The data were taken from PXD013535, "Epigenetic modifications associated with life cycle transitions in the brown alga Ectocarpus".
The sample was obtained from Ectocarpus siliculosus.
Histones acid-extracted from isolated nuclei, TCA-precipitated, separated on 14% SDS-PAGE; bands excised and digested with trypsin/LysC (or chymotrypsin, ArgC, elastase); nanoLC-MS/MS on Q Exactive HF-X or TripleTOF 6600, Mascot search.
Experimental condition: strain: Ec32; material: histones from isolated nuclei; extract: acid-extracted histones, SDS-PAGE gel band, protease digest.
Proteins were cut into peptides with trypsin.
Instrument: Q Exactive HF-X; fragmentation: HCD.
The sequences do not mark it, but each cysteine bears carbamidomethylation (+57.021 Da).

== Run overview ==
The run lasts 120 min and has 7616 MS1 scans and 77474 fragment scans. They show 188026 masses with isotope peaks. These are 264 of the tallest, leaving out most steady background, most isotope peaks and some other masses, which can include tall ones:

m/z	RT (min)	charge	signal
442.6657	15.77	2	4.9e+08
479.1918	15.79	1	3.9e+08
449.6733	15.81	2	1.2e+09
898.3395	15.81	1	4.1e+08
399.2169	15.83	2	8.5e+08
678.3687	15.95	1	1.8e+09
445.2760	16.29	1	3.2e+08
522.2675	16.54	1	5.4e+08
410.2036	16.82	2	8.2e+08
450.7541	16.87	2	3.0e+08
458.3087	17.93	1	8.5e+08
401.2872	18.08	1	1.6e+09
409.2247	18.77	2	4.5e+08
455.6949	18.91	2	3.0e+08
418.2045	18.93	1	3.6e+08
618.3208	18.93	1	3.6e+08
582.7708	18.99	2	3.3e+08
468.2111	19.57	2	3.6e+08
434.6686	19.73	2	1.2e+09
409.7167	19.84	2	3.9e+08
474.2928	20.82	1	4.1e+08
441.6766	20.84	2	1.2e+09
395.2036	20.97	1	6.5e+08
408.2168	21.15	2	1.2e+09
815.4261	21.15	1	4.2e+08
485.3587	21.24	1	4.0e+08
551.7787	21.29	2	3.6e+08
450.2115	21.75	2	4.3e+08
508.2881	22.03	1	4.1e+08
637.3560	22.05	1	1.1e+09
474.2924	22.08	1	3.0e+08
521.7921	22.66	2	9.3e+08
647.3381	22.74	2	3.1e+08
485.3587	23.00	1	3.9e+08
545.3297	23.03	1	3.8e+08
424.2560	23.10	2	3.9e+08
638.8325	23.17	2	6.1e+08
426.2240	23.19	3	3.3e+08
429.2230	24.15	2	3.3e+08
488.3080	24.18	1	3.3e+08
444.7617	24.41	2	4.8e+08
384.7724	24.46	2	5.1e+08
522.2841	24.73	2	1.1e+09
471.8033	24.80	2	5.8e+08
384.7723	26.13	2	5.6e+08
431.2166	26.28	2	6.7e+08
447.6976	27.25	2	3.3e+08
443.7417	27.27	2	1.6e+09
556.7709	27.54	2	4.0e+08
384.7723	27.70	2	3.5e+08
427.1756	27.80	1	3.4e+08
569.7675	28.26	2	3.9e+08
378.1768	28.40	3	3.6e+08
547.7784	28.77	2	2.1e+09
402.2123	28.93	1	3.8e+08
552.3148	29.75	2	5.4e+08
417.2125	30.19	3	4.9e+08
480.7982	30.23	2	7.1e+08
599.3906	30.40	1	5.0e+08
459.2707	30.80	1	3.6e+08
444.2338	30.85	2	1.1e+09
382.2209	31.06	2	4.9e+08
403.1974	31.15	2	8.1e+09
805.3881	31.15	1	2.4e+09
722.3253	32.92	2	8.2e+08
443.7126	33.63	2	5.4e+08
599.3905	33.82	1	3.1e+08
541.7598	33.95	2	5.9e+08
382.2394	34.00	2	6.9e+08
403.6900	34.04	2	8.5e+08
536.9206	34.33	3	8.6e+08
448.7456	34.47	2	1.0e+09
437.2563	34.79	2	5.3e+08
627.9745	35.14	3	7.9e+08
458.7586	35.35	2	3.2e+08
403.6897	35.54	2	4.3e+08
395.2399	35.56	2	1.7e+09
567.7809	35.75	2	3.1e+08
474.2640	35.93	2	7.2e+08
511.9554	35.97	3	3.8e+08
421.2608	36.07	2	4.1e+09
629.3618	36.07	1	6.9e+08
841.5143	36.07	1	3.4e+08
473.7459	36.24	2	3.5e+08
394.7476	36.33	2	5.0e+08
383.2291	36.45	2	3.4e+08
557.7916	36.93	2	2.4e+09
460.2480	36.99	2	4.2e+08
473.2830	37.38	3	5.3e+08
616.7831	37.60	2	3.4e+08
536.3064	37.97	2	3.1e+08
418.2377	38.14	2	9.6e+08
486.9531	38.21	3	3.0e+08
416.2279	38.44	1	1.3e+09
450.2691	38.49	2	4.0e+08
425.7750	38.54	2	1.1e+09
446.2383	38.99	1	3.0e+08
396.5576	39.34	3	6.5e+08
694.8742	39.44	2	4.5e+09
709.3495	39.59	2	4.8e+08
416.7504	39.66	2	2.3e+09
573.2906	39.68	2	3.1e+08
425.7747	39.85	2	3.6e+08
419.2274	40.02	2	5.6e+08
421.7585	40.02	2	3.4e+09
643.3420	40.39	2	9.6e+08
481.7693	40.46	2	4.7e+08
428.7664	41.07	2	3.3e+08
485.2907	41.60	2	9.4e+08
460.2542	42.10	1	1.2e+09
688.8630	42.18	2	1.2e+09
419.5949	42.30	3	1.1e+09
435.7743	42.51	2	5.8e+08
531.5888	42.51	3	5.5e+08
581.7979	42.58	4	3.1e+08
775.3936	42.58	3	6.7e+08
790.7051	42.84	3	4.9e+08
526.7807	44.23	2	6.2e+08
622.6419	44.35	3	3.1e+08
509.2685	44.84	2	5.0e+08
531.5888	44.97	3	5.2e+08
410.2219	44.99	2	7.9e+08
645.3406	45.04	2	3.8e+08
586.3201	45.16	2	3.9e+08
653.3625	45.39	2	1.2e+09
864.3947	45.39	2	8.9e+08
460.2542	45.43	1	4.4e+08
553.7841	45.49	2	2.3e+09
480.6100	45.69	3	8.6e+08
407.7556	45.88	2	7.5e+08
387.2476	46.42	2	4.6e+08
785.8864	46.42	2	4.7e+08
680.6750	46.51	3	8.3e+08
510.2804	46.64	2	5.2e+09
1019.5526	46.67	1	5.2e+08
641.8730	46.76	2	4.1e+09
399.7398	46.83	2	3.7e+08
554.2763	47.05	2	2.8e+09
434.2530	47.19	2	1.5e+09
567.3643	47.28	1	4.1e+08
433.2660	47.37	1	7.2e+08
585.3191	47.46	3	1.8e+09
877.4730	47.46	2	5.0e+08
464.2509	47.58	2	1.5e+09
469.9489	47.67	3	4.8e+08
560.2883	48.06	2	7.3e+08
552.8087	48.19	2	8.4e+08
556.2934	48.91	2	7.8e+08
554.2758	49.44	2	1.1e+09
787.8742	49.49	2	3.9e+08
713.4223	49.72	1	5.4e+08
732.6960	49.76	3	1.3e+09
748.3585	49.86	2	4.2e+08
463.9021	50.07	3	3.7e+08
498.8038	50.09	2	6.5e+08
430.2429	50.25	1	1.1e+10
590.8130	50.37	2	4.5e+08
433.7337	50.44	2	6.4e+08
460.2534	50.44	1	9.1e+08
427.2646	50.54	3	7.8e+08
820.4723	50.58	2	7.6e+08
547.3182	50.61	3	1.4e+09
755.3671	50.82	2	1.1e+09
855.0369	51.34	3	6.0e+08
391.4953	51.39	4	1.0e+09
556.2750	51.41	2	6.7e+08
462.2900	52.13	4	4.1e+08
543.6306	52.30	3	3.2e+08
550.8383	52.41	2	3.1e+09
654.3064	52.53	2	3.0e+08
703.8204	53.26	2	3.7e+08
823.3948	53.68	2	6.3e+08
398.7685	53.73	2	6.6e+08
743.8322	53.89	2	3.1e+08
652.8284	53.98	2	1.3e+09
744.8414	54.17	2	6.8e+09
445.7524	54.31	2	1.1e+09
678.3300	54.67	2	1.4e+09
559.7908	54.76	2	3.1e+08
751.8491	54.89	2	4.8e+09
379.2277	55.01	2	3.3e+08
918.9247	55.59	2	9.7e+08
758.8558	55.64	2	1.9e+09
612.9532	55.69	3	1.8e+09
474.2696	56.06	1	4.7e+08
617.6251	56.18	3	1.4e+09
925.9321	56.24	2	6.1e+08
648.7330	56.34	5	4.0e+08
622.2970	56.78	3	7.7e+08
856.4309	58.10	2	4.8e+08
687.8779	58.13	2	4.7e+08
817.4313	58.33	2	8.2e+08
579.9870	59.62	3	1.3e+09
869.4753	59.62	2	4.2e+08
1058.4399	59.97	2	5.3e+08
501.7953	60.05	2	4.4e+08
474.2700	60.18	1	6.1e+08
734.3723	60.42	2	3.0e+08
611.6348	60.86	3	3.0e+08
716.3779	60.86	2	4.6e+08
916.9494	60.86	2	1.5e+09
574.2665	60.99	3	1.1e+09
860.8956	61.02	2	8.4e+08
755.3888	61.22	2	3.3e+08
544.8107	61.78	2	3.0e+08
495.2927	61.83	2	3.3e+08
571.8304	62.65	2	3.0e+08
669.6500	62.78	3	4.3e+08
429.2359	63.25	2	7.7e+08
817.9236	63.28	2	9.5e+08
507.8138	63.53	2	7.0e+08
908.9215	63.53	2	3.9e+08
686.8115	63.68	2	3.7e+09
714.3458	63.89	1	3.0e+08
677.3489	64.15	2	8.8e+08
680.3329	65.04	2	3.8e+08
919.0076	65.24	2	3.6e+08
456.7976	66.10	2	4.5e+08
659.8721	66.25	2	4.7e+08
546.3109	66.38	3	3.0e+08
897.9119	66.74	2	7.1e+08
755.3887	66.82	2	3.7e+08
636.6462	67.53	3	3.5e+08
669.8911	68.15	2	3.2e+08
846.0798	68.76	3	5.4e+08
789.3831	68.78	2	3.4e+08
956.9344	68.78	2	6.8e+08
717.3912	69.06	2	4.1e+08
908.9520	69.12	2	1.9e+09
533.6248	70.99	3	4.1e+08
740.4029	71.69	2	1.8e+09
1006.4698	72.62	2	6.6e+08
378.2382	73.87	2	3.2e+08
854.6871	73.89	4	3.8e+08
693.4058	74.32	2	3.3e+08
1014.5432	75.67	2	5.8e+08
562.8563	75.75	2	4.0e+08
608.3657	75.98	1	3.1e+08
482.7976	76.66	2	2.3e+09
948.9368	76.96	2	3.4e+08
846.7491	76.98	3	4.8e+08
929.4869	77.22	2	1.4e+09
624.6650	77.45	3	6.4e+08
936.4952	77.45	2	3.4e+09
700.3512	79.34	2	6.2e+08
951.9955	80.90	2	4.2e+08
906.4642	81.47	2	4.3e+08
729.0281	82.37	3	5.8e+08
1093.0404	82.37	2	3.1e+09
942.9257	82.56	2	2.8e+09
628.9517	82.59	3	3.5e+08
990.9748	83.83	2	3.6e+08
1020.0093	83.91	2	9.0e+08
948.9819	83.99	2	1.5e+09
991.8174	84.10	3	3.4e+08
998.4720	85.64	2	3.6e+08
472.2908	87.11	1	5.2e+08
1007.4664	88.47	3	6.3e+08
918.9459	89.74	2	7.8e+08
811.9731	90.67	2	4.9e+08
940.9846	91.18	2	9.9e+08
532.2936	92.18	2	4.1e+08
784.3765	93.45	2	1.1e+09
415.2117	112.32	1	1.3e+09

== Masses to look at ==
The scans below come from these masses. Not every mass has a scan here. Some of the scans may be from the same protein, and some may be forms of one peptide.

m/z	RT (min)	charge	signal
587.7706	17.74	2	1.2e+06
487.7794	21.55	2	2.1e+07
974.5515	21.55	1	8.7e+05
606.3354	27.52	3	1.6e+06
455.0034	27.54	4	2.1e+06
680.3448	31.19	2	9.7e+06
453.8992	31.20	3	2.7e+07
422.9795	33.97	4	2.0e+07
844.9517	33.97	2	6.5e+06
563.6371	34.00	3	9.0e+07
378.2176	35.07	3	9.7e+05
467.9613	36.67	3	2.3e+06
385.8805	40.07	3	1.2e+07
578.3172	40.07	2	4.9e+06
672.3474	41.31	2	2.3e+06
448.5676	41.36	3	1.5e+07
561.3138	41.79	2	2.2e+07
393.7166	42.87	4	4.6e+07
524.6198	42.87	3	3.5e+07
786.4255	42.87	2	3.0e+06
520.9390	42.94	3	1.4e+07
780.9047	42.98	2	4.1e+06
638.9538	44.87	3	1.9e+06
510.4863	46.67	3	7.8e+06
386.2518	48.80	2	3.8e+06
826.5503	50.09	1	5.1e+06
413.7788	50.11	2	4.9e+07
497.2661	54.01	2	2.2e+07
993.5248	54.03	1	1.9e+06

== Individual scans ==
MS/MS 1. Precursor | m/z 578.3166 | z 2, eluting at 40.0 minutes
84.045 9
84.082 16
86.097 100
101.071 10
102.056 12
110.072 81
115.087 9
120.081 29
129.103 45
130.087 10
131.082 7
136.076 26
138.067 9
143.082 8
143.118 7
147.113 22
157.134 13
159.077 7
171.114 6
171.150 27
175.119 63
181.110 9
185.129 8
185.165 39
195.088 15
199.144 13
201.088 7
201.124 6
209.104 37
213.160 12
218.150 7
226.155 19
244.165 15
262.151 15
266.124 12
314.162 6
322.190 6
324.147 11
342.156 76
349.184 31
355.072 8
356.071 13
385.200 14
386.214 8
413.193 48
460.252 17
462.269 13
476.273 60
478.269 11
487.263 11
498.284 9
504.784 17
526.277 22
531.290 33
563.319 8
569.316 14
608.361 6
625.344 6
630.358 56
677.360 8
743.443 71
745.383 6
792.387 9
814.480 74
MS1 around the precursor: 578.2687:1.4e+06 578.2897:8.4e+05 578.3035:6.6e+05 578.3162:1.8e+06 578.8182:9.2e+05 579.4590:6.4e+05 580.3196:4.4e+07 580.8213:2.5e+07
Annotated peaks:
ion	m/z
y1 +R	175.119
y4 +GID	460.252
y5 +A	531.290
y6 +V	630.358
y7 +I	743.443
y8 +A	814.480
y9^2 +H	476.273
y10^2 +G	504.784
b3 +FGH	342.156
b4 +A	413.193
b5 +I	526.277
b6 +V	625.344
b3-18	324.147
a3	314.162
a4	385.200
a5	498.284
precursor-18^2	569.316
internal VA-28	143.118
internal AI-28	157.134
internal VA	171.114
internal HA-28	181.110
internal AI	185.129
internal IV-28	185.165
internal GH	195.088
internal HA	209.104
internal IV	213.160
internal GHA	266.124
internal HAI	322.190
Imm-L/I	86.097
Imm-H	110.072
Imm-F	120.081
Candidates, best first: {"FGHAIVAGIDR": 0.99}
Source protein: 60S ribosomal protein L27 (Esi_0016_0132, D7FLL5)

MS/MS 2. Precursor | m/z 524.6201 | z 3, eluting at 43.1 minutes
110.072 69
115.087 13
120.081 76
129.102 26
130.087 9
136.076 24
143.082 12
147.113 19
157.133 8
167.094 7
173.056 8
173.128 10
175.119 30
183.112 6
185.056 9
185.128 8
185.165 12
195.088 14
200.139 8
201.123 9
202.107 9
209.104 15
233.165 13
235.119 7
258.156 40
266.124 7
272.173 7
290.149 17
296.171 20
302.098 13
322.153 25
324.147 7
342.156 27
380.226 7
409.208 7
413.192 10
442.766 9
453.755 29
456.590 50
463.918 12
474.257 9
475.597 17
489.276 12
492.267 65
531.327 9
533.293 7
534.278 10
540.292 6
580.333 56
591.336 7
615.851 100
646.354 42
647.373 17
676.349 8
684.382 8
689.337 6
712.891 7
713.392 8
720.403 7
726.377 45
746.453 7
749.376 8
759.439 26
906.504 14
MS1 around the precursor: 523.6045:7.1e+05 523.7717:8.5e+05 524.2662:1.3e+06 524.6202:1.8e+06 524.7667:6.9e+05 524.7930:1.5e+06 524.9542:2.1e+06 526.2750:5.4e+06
Relative to scan 1, the neutral mass is about 416.22 Da heavier. Recurring here: scan 1's b3, b4 and y1. Shifted by that mass, divided by the ion's charge: scan 1's y9^2 to 684.382 (y12^2 here), y10^2 to 712.891 (y13^2 here).
Annotated peaks:
ion	m/z
y1 +R	175.119
y2 +P	272.173
y4 +RY	591.336
y4^2	296.171
y8^2	474.257
y10^2 +IV	580.333
y11^2 +A	615.851
y12^2 +H	684.382
y12^3	456.590
y13^2 +G	712.891
y13^3	475.597
b3 +FGH	342.156
b4 +A	413.192
y5-17	689.337
b3-18	324.147
internal GHA	266.124
Imm-H	110.072
Imm-F	120.081
Imm-Y	136.076
y13^2 iso1	713.392
Candidates, best first: {"FGHAIVAGIDRYPR": 0.99}
Source protein: 60S ribosomal protein L27 (Esi_0016_0132, D7FLL5)

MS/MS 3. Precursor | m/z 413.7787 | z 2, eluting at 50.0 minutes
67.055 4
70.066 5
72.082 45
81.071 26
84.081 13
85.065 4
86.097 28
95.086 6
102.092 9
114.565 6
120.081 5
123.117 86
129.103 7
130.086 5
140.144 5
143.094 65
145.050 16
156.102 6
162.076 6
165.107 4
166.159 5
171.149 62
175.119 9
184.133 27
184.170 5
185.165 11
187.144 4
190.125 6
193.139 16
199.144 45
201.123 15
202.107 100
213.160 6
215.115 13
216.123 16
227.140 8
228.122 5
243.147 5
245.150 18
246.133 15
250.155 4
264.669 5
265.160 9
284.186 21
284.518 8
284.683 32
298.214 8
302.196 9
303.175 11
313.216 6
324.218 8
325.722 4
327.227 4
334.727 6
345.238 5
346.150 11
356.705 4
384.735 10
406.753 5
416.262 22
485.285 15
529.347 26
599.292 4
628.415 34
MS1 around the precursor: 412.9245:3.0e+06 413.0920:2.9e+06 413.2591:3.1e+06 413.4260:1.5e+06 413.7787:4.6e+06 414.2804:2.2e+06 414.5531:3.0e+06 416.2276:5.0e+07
Annotated peaks:
ion	m/z
y1 +R	175.119
y3 +AG	303.175
y4 +L	416.262
y5 +L	529.347
y6 +V	628.415
b2 +VV	199.144
b3 +V	298.214
y2-17	215.115
a2	171.149
Imm-V	72.082
Imm-L/I	86.097
Candidates, best first: {"VVVLLAGR": 0.99}
Source protein: 60S ribosomal protein L27 (Esi_0016_0132, D7FLL5)

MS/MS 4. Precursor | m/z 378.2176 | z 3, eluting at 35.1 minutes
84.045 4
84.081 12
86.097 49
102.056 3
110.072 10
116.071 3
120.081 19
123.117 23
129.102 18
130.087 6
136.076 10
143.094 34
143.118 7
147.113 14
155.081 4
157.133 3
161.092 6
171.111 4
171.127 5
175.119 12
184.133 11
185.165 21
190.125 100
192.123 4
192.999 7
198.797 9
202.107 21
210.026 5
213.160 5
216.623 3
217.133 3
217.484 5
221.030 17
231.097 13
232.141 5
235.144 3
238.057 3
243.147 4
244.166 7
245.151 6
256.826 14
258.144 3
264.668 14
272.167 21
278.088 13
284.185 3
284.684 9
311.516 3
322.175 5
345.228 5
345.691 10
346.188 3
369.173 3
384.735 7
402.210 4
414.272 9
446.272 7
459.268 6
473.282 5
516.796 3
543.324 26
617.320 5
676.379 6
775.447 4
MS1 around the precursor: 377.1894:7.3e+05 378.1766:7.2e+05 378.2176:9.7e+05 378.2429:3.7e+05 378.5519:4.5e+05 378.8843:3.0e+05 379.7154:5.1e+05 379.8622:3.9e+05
Annotated peaks: -
Candidates, best first: no reliable match

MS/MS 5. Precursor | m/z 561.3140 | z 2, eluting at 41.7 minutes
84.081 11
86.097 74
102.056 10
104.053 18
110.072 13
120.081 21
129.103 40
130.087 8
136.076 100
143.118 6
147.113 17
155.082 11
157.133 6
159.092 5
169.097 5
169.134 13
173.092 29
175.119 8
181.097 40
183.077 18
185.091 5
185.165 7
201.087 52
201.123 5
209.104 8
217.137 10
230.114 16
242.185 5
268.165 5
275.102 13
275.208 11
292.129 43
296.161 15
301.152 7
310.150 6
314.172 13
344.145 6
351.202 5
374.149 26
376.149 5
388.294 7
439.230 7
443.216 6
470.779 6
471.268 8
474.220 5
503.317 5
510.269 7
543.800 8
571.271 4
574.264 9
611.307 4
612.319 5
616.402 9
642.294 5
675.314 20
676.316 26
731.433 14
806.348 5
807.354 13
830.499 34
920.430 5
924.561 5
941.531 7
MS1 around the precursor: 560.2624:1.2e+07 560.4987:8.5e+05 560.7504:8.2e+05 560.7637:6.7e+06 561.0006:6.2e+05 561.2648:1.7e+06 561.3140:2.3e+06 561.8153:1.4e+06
Annotated peaks:
ion	m/z
y1 +K	147.113
y2 +K	275.208
y3 +L	388.294
y4 +D	503.317
y5 +I	616.402
y6 +D	731.433
y7 +V	830.499
b2 +YQ	292.129
y1-18	129.103
y1-17	130.087
y8-17	941.531
y8-18^2	470.779
y8-17^2	471.268
b2-17	275.102
internal DID	344.145
internal VDID	443.216
Imm-K-17	84.081
Imm-L/I	86.097
Imm-Y	136.076
Candidates, best first: {"YQVDIDLKK": 0.99}
Source protein: 60S ribosomal protein L27 (Esi_0016_0132, D7FLL5)

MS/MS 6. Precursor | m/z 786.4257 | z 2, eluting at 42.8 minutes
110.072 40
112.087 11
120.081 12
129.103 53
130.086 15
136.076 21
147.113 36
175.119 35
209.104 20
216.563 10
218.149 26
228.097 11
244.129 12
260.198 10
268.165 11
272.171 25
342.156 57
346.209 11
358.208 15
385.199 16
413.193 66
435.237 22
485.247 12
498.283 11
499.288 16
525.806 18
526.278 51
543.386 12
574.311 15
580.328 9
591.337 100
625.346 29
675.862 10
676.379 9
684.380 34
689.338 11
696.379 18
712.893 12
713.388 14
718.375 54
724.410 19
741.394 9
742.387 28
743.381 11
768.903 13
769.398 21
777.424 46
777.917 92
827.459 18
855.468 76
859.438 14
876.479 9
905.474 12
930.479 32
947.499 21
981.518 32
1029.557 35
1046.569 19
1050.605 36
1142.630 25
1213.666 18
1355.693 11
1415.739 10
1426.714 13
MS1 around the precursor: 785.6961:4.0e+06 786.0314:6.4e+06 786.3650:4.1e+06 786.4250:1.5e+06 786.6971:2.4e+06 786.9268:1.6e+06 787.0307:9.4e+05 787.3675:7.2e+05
The same neutral mass as scan 2, in a different charge state and at about the same time. Shared peaks include that scan's b3, b4, y1, y2, y4, y10^2, y12^2 and y13^2.
Annotated peaks:
ion	m/z
y1 +R	175.119
y2 +P	272.171
y3 +Y	435.237
y4 +R	591.337
y7 +GID	876.479
y8 +A	947.499
y9 +V	1046.569
y10^2 +I	580.328
y12^2 +HA	684.380
y13^2 +G	712.893
b3 +FGH	342.156
b4 +A	413.193
b5 +I	526.278
b6 +V	625.346
b7 +A	696.379
b10 +GID	981.518
y4-17	574.311
y5-17	689.338
y7-17	859.438
y8-17	930.479
y9-17	1029.557
y10-17	1142.630
y11-17	1213.666
y12-17^2	675.862
a4	385.199
a5	498.283
precursor-18^2	777.424
precursor-17^2	777.917
internal HA	209.104
Imm-H	110.072
Imm-R-17	112.087
Imm-F	120.081
Imm-Y	136.076
Candidates, best first: {"FGHAIVAGIDRYPR": 0.99}
Source protein: 60S ribosomal protein L27 (Esi_0016_0132, D7FLL5)

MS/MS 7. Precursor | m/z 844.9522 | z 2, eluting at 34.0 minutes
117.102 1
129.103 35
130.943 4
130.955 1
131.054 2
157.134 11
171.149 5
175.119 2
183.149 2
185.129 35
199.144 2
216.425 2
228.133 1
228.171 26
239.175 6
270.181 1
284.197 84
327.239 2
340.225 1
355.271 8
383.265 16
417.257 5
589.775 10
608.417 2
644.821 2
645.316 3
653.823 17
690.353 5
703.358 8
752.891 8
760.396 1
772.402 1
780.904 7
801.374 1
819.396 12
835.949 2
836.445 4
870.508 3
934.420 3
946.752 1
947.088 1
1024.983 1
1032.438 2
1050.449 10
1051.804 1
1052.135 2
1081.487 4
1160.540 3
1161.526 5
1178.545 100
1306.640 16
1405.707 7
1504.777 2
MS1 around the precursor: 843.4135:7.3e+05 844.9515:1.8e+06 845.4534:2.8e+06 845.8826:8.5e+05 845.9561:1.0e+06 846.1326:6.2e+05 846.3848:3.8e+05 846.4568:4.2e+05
Annotated peaks:
ion	m/z
y3 +NRK	417.257
y6 +GSE	690.353
y7 +E	819.396
y8 +D	934.420
y9 +F	1081.487
y10 +P	1178.545
y10^2	589.775
y11 +K	1306.640
y11^2	653.823
y12 +V	1405.707
y12^2	703.358
y13 +V	1504.777
y13^2	752.891
b2 +AI	185.129
b3 +V	284.197
b4 +V	383.265
b6 +KP	608.417
b8 +FD	870.508
y1-18	129.103
y10-18	1160.540
y10-17	1161.526
y11-18^2	644.821
y11-17^2	645.316
a2	157.134
a4	355.271
precursor-18^2	835.949
precursor-17^2	836.445
internal VV-28	171.149
internal VV	199.144
internal VK	228.171
internal VVK	327.239
Candidates, best first: {"AIVVKPFDEGSENRK": 0.99}
Source protein: 60S ribosomal protein L27 (Esi_0016_0132, D7FLL5)

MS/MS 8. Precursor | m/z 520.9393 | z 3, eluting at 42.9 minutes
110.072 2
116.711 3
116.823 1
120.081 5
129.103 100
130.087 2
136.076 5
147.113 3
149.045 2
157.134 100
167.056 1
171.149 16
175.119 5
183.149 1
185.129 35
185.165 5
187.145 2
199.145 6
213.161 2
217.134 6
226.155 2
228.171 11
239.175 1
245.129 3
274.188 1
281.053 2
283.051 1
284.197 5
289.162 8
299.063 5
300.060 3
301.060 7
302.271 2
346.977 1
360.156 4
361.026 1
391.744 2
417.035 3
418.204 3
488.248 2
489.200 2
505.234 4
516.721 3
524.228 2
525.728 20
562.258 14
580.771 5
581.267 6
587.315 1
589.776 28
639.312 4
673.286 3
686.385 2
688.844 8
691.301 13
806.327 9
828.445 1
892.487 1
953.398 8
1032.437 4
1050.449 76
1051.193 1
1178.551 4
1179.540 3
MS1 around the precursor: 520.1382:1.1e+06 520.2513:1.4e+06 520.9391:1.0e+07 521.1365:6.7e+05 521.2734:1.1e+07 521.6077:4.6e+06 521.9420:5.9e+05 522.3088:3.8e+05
Against scan 7, the neutral mass is about 128.09 Da lighter. The peaks in common include that scan's b2 and b3. Moved by the same mass: scan 7's y3 to 289.162 (y2 here), y6 to 562.258 (y5 here), y7 to 691.301 (y6 here), y8 to 806.327 (y7 here), y9 to 953.398 (y8 here).
Annotated peaks:
ion	m/z
y1 +R	175.119
y2 +N	289.162
y3 +E	418.204
y4 +S	505.234
y5 +G	562.258
y6 +E	691.301
y7 +D	806.327
y8 +F	953.398
y9 +P	1050.449
y9^2	525.728
y10 +K	1178.551
y10^2	589.776
y11^2 +V	639.312
y12^2 +V	688.844
b2 +AI	185.129
b3 +V	284.197
y6-18	673.286
y9-18	1032.437
y9-18^2	516.721
y10-18^2	580.771
y10-17^2	581.267
a2	157.134
internal VV-28	171.149
internal IV-28	185.165
internal VV	199.145
internal IV	213.161
internal PF-28	217.134
internal KP	226.155
internal VK	228.171
internal PF	245.129
internal PFD	360.156
internal KPFD	488.248
internal PFDE	489.200
Imm-F	120.081
Candidates, best first: {"AIVVKPFDEGSENR": 0.99}
Source protein: 60S ribosomal protein L27 (Esi_0016_0132, D7FLL5)

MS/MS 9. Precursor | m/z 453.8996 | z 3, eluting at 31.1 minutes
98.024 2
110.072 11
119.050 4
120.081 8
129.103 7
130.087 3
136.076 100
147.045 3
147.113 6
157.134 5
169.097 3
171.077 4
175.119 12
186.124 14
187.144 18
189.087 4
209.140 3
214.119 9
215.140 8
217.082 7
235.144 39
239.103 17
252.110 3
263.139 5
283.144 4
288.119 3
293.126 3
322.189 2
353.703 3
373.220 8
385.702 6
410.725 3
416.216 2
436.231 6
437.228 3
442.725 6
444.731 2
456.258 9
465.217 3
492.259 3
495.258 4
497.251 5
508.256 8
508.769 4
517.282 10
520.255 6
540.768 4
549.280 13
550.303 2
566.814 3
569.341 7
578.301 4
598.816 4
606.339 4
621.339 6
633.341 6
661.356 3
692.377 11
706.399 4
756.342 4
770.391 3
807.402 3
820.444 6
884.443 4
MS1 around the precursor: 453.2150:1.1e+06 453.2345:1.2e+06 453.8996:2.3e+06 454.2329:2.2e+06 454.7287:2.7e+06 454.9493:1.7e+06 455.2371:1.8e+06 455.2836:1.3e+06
Annotated peaks:
ion	m/z
y1 +R	175.119
y3 +PT	373.220
y4 +M[Oxidation]	520.255
y5 +I	633.341
y6 +H	770.391
y6^2	385.702
y7 +N	884.443
y7^2	442.725
y8^2 +V	492.259
y9^2 +N	549.280
y10^2 +V	598.816
b2 +YV	263.139
y4-64	456.258
y5-64	569.341
y6-64	706.399
y6-64^2	353.703
y7-64	820.444
y7-64^2	410.725
y9-64^2	517.282
y9-17^2	540.768
y10-64^2	566.814
a2	235.144
internal VN-28	186.124
internal VN	214.119
internal NH	252.110
Imm-H	110.072
Imm-Y	136.076
Candidates, best first: {"YVNVNHIM[Oxidation]PTR": 0.99}
Source protein: 60S ribosomal protein L27 (Esi_0016_0132, D7FLL5)

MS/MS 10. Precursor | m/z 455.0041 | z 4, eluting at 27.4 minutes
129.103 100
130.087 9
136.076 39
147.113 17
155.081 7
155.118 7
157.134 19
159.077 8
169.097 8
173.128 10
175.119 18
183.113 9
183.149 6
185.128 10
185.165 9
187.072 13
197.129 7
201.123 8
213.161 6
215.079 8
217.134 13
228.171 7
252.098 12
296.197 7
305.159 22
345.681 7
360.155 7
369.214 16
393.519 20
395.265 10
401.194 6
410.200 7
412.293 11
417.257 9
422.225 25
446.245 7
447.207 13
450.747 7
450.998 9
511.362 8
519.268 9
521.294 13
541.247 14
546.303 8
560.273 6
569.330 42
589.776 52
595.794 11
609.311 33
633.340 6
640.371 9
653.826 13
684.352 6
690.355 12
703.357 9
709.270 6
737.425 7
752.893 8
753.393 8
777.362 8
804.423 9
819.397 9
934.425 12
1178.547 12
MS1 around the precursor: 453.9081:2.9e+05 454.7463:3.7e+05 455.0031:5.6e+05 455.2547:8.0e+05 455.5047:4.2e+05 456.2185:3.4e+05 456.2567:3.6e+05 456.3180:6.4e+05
Against scan 7, the neutral mass is about 128.10 Da heavier. The peaks in common include that scan's y6, y7, y8, y10, y10^2, y11^2, y12^2 and y13^2. Moved by the same mass: that scan's b3 to 412.293 (b4 here), b4 to 511.362 (b5 here).
Annotated peaks:
ion	m/z
y1 +K	147.113
y3 +NR	417.257
y4 +E	546.303
y5 +S	633.340
y6 +G	690.355
y6^2	345.681
y7 +E	819.397
y7^2	410.200
y8 +D	934.425
y9^2 +F	541.247
y10 +P	1178.547
y10^2	589.776
y10^3	393.519
y11^2 +K	653.826
y12^2 +V	703.357
y13^2 +V	752.893
b4	412.293
b5 +V	511.362
y1-18	129.103
y1-17	130.087
y7-18^2	401.194
b2-17	183.113
b3-17	296.197
b4-17	395.265
precursor-17^4	450.747
internal PFD	360.155
precursor-17^4 iso1	450.998
y13^2 iso1	753.393
Candidates, best first: {"KAIVVKPFDEGSENRK": 0.99}
Source protein: 60S ribosomal protein L27 (Esi_0016_0132, D7FLL5)

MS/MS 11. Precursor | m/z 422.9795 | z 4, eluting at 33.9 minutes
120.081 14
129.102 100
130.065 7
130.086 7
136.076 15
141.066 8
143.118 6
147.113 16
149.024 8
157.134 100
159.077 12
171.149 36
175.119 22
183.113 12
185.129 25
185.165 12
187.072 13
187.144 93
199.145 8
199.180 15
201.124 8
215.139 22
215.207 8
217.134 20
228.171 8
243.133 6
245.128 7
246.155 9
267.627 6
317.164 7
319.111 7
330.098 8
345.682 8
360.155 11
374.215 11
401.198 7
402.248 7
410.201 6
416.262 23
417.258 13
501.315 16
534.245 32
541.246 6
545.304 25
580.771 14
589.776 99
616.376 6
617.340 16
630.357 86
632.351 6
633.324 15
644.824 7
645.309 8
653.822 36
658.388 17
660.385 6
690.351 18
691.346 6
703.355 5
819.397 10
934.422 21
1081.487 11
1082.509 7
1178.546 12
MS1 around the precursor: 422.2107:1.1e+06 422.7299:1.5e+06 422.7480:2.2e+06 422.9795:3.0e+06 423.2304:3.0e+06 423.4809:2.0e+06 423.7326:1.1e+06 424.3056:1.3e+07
The same neutral mass as scan 7, at another charge and at about the same time. Recurring here: scan 7's y6, y7, y8, y9, y10, y10^2, y11^2 and y12^2.
Annotated peaks:
ion	m/z
y1 +K	147.113
y3 +NR	417.258
y5 +SE	633.324
y5^2	317.164
y6 +G	690.351
y6^2	345.682
y7 +E	819.397
y7^2	410.201
y8 +D	934.422
y9 +F	1081.487
y9^2	541.246
y10 +P	1178.546
y10^2	589.776
y11^2 +K	653.822
y12^2 +V	703.355
b2 +AI	185.129
y1-18	129.102
y1-17	130.086
y7-18^2	401.198
y10-18^2	580.771
y11-18^2	644.824
y11-17^2	645.309
a2	157.134
internal PFD	360.155
Imm-F	120.081
Candidates, best first: {"AIVVKPFDEGSENRK": 0.99}
Source protein: 60S ribosomal protein L27 (Esi_0016_0132, D7FLL5)

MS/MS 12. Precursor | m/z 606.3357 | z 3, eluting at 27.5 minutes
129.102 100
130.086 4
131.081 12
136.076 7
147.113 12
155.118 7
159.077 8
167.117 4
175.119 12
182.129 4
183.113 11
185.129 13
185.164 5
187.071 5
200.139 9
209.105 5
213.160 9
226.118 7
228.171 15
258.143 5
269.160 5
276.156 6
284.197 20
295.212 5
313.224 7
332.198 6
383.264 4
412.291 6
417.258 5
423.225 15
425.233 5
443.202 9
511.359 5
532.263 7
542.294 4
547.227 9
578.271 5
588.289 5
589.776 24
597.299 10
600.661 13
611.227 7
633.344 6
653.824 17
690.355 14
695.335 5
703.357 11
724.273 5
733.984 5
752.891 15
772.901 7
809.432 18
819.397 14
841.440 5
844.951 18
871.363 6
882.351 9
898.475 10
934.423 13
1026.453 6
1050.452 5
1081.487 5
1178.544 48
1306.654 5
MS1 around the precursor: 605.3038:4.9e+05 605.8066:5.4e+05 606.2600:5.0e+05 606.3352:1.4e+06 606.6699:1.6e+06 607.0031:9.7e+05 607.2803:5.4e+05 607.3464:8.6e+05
Same neutral mass as scan 10, in a different charge state and at about the same time. Shared peaks include scan 10's y6, y7, y8, y10, y10^2, y11^2, y12^2 and y13^2.
Annotated peaks:
ion	m/z
y1 +K	147.113
y3 +NR	417.258
y6 +GSE	690.355
y7 +E	819.397
y8 +D	934.423
y9 +F	1081.487
y10 +P	1178.544
y10^2	589.776
y11^2 +K	653.824
y12^2 +V	703.357
y13^2 +V	752.891
y14^2 +I	809.432
y15^2 +A	844.951
b2 +KA	200.139
b3 +I	313.224
b4 +V	412.291
b5 +V	511.359
y1-18	129.102
y1-17	130.086
b2-18	182.129
b2-17	183.113
b3-18	295.212
precursor-17^3	600.661
internal EG-28	159.077
internal AI	185.129
internal IV-28	185.164
internal EG	187.071
internal IV	213.160
internal VK	228.171
internal AIV	284.197
internal AIVV	383.264
Candidates, best first: {"KAIVVKPFDEGSENRK": 0.99}
Source protein: 60S ribosomal protein L27 (Esi_0016_0132, D7FLL5)

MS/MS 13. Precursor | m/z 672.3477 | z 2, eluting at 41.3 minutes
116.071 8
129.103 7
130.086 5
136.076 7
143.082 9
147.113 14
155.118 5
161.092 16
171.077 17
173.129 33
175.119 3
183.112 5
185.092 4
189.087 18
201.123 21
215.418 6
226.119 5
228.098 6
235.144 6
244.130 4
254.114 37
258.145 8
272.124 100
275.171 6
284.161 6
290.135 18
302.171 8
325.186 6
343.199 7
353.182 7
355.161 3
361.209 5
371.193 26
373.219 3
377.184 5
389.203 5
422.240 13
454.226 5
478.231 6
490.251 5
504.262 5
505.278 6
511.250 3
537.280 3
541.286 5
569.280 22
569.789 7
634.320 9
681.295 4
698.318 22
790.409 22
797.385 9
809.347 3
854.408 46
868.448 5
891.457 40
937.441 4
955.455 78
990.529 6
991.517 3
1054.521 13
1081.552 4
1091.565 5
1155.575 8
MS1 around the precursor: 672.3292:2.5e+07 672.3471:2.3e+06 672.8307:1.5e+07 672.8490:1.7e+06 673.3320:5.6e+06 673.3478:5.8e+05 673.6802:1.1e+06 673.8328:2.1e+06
Compared with scan 9, this peptide measures about 16.00 Da lighter. The peaks in common include scan 9's y1 and y3. Moved by the same mass, divided by the ion's charge: that scan's y4 to 504.262, y7 to 868.448, y9^2 to 541.286.
Annotated peaks:
ion	m/z
y1 +R	175.119
y3 +PT	373.219
y4 +M	504.262
y7 +NHI	868.448
y9 +NV	1081.552
y9^2	541.286
b3 +YVN	377.184
a2	235.144
Imm-Y	136.076
Candidates, best first: {"YVNVNHIMPTR": 0.90}
Source protein: 60S ribosomal protein L27 (Esi_0016_0132, D7FLL5)
Probable co-eluting peptide: STTVTGVEM[Oxidation]FQK, 2+, precursor 672.33. Ions: y1 147.113, b2 189.087, y2 275.171, b3 290.135, b4 389.203, y3 422.240, b5 490.251, y4 569.280, y5 698.318, y6 797.385, y7 854.408, y8 955.455, y9 1054.521, y10 1155.575

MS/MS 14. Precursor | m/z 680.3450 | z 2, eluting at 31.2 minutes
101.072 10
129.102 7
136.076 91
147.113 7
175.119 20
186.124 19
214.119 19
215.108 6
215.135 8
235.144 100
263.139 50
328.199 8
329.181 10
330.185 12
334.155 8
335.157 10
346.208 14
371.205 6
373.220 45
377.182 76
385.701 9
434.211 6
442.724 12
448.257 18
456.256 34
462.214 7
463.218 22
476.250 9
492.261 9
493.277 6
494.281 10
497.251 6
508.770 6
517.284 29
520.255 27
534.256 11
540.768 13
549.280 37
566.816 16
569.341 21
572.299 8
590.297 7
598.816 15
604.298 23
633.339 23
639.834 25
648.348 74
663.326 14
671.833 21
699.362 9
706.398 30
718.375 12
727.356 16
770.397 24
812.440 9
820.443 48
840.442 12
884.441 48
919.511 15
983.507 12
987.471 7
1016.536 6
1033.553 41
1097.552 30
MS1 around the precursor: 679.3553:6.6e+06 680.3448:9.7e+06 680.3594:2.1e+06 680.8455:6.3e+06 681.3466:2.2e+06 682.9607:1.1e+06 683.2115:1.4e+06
The same neutral mass as scan 9, at another charge and at about the same time. Recurring here: that scan's y5, y6, y6^2, y7, y7^2, y8^2, y9^2 and y10^2.
Annotated peaks:
ion	m/z
y1 +R	175.119
y3 +PT	373.220
y4 +M[Oxidation]	520.255
y5 +I	633.339
y6 +H	770.397
y6^2	385.701
y7 +N	884.441
y7^2	442.724
y8 +V	983.507
y8^2	492.261
y9 +N	1097.552
y9^2	549.280
y10^2 +V	598.816
b2 +YV	263.139
b3 +N	377.182
b4 +V	476.250
b5 +N	590.297
b6 +H	727.356
b7 +I	840.442
b8 +M[Oxidation]	987.471
y4-64	456.256
y5-64	569.341
y6-64	706.398
y7-64	820.443
y7-17^2	434.211
y8-64	919.511
y9-64	1033.553
y9-64^2	517.284
y9-17^2	540.768
y10-64^2	566.816
b9-17^2	534.256
a2	235.144
a4	448.257
a6	699.362
a7	812.440
precursor-64^2	648.348
precursor-17^2	671.833
internal VN-28	186.124
internal VN	214.119
Imm-Y	136.076
Candidates, best first: {"YVNVNHIM[Oxidation]PTR": 0.99}
Source protein: 60S ribosomal protein L27 (Esi_0016_0132, D7FLL5)

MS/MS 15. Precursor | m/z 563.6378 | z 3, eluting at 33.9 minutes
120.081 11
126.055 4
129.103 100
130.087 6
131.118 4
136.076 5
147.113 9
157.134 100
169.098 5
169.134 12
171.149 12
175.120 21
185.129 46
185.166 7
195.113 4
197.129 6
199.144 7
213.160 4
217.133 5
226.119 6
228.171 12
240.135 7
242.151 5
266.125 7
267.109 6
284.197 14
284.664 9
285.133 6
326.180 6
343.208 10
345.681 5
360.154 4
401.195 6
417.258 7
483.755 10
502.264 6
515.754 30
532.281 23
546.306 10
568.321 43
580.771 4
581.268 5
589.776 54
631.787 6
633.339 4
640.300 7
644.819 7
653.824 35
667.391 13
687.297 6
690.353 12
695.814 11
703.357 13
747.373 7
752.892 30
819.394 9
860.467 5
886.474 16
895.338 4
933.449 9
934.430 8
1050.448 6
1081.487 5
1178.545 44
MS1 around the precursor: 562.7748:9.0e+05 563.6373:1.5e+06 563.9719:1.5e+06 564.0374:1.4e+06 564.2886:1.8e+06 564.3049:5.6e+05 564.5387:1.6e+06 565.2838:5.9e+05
Same neutral mass as scan 7, at another charge and at about the same time. Shared peaks include that scan's y7, y8, y9, y10, y10^2, y11^2, y12^2 and y13^2.
Annotated peaks:
ion	m/z
y1 +K	147.113
y3 +NR	417.258
y4 +E	546.306
y6 +GS	690.353
y6^2	345.681
y7 +E	819.394
y8 +D	934.430
y9 +F	1081.487
y10 +P	1178.545
y10^2	589.776
y11^2 +K	653.824
y12^2 +V	703.357
y13^2 +V	752.892
y13^3	502.264
b2 +AI	185.129
b3 +V	284.197
y1-18	129.103
y1-17	130.087
y7-18^2	401.195
y10-18^2	580.771
y10-17^2	581.268
y11-18^2	644.819
a2	157.134
internal VV-28	171.149
internal IV-28	185.166
internal VV	199.144
internal IV	213.160
internal VK	228.171
internal PFD	360.154
Imm-F	120.081
Candidates, best first: {"AIVVKPFDEGSENRK": 0.99}
Source protein: 60S ribosomal protein L27 (Esi_0016_0132, D7FLL5)

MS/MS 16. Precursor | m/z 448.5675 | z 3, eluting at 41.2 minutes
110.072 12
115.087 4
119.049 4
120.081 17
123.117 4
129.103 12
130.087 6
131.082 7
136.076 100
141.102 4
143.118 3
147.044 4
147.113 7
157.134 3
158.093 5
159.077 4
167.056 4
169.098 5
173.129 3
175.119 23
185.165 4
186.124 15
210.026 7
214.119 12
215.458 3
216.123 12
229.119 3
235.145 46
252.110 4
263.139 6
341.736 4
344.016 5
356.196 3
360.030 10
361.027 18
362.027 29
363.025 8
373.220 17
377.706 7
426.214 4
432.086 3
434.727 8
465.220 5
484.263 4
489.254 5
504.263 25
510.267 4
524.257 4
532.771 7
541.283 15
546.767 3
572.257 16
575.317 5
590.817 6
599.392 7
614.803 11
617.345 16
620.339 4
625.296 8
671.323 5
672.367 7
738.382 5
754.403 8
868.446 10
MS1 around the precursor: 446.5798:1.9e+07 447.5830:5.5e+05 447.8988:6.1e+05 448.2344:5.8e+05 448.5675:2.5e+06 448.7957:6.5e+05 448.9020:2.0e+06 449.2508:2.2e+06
The same neutral mass as scan 13, at another charge and at about the same time. Shared peaks include that scan's y1, y3, y4, y7 and y9^2.
Annotated peaks:
ion	m/z
y1 +R	175.119
y3 +PT	373.220
y4 +M	504.263
y5 +I	617.345
y6 +H	754.403
y6^2	377.706
y7 +N	868.446
y7^2	434.727
y8^2 +V	484.263
y9^2 +N	541.283
y10^2 +V	590.817
b2 +YV	263.139
y1-17	158.093
y3-17	356.196
y7-17^2	426.214
y9-17^2	532.771
a2	235.145
internal VN-28	186.124
internal VN	214.119
internal NH	252.110
internal NVNH	465.220
Imm-H	110.072
Imm-Y	136.076
Candidates, best first: {"YVNVNHIMPTR": 0.99}
Source protein: 60S ribosomal protein L27 (Esi_0016_0132, D7FLL5)

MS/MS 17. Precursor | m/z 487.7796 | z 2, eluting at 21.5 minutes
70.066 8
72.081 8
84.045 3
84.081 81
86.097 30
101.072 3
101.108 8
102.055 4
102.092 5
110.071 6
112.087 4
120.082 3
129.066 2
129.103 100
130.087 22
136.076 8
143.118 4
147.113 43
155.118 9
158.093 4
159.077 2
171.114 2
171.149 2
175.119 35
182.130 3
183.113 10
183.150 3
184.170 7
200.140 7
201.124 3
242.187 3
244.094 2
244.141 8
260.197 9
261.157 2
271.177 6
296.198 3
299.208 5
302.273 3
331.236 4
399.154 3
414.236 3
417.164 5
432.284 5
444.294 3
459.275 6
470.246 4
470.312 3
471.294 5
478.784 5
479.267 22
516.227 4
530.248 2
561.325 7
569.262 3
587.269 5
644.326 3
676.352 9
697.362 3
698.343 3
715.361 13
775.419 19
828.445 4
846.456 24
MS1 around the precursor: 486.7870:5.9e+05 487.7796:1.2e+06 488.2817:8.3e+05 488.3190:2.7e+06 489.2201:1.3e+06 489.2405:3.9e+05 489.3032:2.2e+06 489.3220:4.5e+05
Annotated peaks:
ion	m/z
y1 +K	147.113
y2 +I	260.197
y3 +A	331.236
y4 +T	432.284
y5 +E	561.325
y6 +D	676.352
y7 +V	775.419
y8 +A	846.456
b2 +KA	200.140
b3 +V	299.208
b4 +D	414.236
b6 +ET	644.326
b7 +A	715.361
b8 +I	828.445
y1-18	129.103
y1-17	130.087
y2-18	242.187
b2-18	182.130
b2-17	183.113
b7-17	698.343
a1	101.108
precursor-17^2	479.267
internal AV-28	143.118
internal AV	171.114
internal DETA	417.164
Imm-V	72.081
Imm-E-18	84.045
Imm-K-17	84.081
Imm-L/I	86.097
Imm-E	102.055
Candidates, best first: {"KAVDETAIK": 0.99}
Source protein: 60S ribosomal protein L27 (Esi_0016_0132, D7FLL5)

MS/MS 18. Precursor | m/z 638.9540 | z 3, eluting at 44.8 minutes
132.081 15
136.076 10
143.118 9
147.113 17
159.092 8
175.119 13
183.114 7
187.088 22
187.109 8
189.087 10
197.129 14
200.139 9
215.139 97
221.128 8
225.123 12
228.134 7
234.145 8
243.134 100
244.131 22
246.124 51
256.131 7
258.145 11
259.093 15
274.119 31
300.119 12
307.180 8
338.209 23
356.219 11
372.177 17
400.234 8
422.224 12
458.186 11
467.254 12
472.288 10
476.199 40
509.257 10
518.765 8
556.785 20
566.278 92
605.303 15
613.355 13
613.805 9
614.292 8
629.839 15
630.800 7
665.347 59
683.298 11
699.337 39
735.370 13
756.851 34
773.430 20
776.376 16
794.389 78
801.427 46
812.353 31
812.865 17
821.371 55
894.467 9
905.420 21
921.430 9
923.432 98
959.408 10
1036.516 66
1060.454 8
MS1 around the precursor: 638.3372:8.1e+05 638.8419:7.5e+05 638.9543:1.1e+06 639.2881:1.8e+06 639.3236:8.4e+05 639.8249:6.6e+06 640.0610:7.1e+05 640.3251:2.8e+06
Annotated peaks:
ion	m/z
y1 +R	175.119
y4 +PAG	400.234
y6 +GR	613.355
y6^2	307.180
y10^2	556.785
y11^2 +N	613.805
y13^2 +GN	699.337
y14^2 +D	756.851
y15^2 +E	821.371
b2 +SW	274.119
y15-17^2	812.865
a2	246.124
Imm-W	159.092
Candidates, best first: {"SWEDGNNPTWDGRPAGR": 0.99}
Source protein: Store-operated calcium entry-associated regulatory factor (Esi_0277_0014, D8LJV5)

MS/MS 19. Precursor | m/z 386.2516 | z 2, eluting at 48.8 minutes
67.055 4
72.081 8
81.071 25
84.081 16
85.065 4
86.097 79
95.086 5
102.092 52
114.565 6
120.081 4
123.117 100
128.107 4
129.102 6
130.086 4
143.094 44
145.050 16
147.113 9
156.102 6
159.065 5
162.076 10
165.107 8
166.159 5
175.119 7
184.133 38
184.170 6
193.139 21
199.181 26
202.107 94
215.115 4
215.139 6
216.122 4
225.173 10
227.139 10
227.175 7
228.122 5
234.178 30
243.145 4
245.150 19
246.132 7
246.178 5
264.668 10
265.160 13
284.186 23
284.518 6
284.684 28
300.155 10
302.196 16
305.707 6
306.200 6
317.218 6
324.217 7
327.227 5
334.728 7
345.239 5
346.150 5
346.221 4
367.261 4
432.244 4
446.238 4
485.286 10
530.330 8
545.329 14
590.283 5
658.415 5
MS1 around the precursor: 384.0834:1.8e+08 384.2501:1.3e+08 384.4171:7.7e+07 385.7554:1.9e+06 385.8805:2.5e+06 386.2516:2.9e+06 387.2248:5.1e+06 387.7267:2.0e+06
Annotated peaks:
ion	m/z
y1 +K	147.113
y2 +V	246.178
y3 +A	317.218
y4 +D	432.244
y5 +L	545.329
y6 +L	658.415
b2 +IL	227.175
y1-18	129.102
y1-17	130.086
a2	199.181
Imm-V	72.081
Imm-K-17	84.081
Imm-L/I	86.097
Candidates, best first: {"ILLDAVK": 0.95}
Source protein: Store-operated calcium entry-associated regulatory factor (Esi_0277_0014, D8LJV5)

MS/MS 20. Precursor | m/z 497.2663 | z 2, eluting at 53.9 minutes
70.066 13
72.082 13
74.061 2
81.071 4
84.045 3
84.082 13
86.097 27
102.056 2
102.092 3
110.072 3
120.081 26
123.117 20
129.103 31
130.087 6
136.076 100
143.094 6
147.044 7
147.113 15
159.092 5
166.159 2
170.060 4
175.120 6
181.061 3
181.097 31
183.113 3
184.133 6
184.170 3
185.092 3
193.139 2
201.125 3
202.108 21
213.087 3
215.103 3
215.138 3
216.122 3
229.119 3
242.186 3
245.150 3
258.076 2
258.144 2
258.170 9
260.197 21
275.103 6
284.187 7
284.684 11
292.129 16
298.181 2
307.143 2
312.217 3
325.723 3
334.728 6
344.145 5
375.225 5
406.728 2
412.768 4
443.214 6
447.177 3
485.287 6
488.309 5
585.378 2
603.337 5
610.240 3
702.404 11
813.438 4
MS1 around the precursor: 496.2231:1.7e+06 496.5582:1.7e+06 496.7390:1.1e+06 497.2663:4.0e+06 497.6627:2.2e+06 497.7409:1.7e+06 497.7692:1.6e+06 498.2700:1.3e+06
Against scan 5, the neutral mass is about 128.10 Da lighter. Shared peaks include that scan's b2 and y1. Moved by the same mass: that scan's y3 to 260.197 (y2 here), y4 to 375.225 (y3 here), y5 to 488.309 (y4 here), y6 to 603.337 (y5 here), y7 to 702.404 (y6 here).
Annotated peaks:
ion	m/z
y1 +K	147.113
y2 +L	260.197
y3 +D	375.225
y4 +I	488.309
y5 +D	603.337
y6 +V	702.404
b2 +YQ	292.129
y1-18	129.103
y1-17	130.087
y2-18	242.186
y7-17	813.438
y7-18^2	406.728
b2-17	275.103
internal DI-28	201.125
internal VD	215.103
internal DI	229.119
internal DID	344.145
internal VDID	443.214
Imm-V	72.082
Imm-Q-17	84.045
Imm-K-17	84.082
Imm-L/I	86.097
Imm-Y	136.076
Candidates, best first: {"YQVDIDLK": 0.99}
Source protein: 60S ribosomal protein L27 (Esi_0016_0132, D7FLL5)

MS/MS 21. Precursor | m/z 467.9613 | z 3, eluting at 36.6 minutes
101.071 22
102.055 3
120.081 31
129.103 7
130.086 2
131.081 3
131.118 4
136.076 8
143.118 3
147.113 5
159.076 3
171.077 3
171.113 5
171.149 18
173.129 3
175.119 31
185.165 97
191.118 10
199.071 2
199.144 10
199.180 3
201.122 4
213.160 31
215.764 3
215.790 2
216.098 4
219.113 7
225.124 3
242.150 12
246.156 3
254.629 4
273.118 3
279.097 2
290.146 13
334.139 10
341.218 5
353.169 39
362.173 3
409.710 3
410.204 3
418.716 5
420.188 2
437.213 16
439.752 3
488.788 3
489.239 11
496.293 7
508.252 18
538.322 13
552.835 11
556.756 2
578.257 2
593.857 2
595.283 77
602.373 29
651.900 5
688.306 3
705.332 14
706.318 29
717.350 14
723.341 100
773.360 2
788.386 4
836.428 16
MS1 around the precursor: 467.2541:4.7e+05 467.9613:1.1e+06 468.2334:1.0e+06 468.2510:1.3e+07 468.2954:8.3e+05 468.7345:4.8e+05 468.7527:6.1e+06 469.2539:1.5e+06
Annotated peaks:
ion	m/z
y1 +K	147.113
y8^2	439.752
y9^2 +L	496.293
y10^2 +L	552.835
y11^2 +V	602.373
y12^2 +V	651.900
b2 +VV	199.144
y1-18	129.103
y1-17	130.086
y11-17^2	593.857
a2	171.149
Imm-Y	136.076
Candidates, best first: {"VVVLLAGRYAGRK": 0.90}
Source protein: 60S ribosomal protein L27 (Esi_0016_0132, D7FLL5)
Probable co-eluting peptide: VLQSAFDR, 2+, precursor 468.25. Ions: y1 175.119, b2 213.160, y2 290.146, b3 341.218, y3 437.213, y4 508.252, y5 595.283, y6 723.341, y7 836.428

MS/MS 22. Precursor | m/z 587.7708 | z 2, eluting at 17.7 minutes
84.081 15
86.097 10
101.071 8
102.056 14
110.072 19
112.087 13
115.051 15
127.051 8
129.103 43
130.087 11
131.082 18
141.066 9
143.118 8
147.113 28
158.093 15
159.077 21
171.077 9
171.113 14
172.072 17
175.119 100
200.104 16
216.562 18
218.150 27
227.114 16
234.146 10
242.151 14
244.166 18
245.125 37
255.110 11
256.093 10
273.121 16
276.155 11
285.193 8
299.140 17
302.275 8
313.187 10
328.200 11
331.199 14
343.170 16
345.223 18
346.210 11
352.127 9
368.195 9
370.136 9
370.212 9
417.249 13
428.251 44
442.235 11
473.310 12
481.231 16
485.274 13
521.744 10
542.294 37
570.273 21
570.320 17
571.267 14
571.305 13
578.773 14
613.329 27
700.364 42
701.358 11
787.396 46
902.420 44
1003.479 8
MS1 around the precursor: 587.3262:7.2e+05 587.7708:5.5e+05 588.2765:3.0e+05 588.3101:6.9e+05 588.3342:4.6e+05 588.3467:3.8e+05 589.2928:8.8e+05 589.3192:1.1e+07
Annotated peaks:
ion	m/z
y1 +K	147.113
y2 +S	234.146
y3 +P	331.199
y4 +P	428.251
y5 +G	485.274
y6 +G	542.294
y7 +A	613.329
y8 +S	700.364
y9 +S	787.396
y10 +D	902.420
y11 +T	1003.479
b2 +GG	115.051
b3 +G	172.072
b4 +T	273.121
y1-18	129.103
y1-17	130.087
y3-18	313.187
y12-18^2	521.744
b4-18	255.110
b5-18	370.136
a4	245.125
precursor-18^2	578.773
Imm-K-17	84.081
Candidates, best first: {"GGGTDSSAGGPPSK": 0.99}
Source protein: Store-operated calcium entry-associated regulatory factor (Esi_0277_0014, D8LJV5)

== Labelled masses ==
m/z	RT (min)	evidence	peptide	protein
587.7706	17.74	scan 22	GGGTDSSAGGPPSK	Store-operated calcium entry-associated regulatory factor (D8LJV5)
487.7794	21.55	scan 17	KAVDETAIK	60S ribosomal protein L27 (D7FLL5)
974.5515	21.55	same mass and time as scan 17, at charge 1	KAVDETAIK	60S ribosomal protein L27 (D7FLL5)
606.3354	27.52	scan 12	KAIVVKPFDEGSENRK	60S ribosomal protein L27 (D7FLL5)
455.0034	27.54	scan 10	KAIVVKPFDEGSENRK	60S ribosomal protein L27 (D7FLL5)
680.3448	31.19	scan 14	YVNVNHIM[Oxidation]PTR	60S ribosomal protein L27 (D7FLL5)
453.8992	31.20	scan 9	YVNVNHIM[Oxidation]PTR	60S ribosomal protein L27 (D7FLL5)
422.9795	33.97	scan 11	AIVVKPFDEGSENRK	60S ribosomal protein L27 (D7FLL5)
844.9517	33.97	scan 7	AIVVKPFDEGSENRK	60S ribosomal protein L27 (D7FLL5)
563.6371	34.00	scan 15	AIVVKPFDEGSENRK	60S ribosomal protein L27 (D7FLL5)
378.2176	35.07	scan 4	unknown	-
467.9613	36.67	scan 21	VVVLLAGRYAGRK	60S ribosomal protein L27 (D7FLL5)
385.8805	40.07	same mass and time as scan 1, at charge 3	FGHAIVAGIDR	60S ribosomal protein L27 (D7FLL5)
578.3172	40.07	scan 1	FGHAIVAGIDR	60S ribosomal protein L27 (D7FLL5)
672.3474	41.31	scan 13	YVNVNHIMPTR	60S ribosomal protein L27 (D7FLL5)
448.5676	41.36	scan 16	YVNVNHIMPTR	60S ribosomal protein L27 (D7FLL5)
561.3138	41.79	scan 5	YQVDIDLKK	60S ribosomal protein L27 (D7FLL5)
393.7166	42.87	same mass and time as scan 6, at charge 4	FGHAIVAGIDRYPR	60S ribosomal protein L27 (D7FLL5)
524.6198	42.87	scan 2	FGHAIVAGIDRYPR	60S ribosomal protein L27 (D7FLL5)
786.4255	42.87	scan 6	FGHAIVAGIDRYPR	60S ribosomal protein L27 (D7FLL5)
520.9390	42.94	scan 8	AIVVKPFDEGSENR	60S ribosomal protein L27 (D7FLL5)
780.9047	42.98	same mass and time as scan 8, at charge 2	AIVVKPFDEGSENR	60S ribosomal protein L27 (D7FLL5)
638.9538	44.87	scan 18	SWEDGNNPTWDGRPAGR	Store-operated calcium entry-associated regulatory factor (D8LJV5)
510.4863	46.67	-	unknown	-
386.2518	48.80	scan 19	ILLDAVK	Store-operated calcium entry-associated regulatory factor (D8LJV5)
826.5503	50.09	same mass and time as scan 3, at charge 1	VVVLLAGR	60S ribosomal protein L27 (D7FLL5)
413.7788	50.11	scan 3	VVVLLAGR	60S ribosomal protein L27 (D7FLL5)
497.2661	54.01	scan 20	YQVDIDLK	60S ribosomal protein L27 (D7FLL5)
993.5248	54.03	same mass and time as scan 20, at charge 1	YQVDIDLK	60S ribosomal protein L27 (D7FLL5)

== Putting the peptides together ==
- Scans 1, 2, 3, 5, 6, 7, 8, 9, 10, 11, 12, 13, 14, 15, 16, 17, 20 and 21: 11 peptides of 60S ribosomal protein L27 (Esi_0016_0132, D7FLL5). These scans cover residues 29-70 and 93-120 of its 162 residues.
- Scans 18, 19 and 22: 3 peptides of Store-operated calcium entry-associated regulatory factor (Esi_0277_0014, D8LJV5). These scans cover residues 34-40, 154-170 and 252-265 of its 368 residues.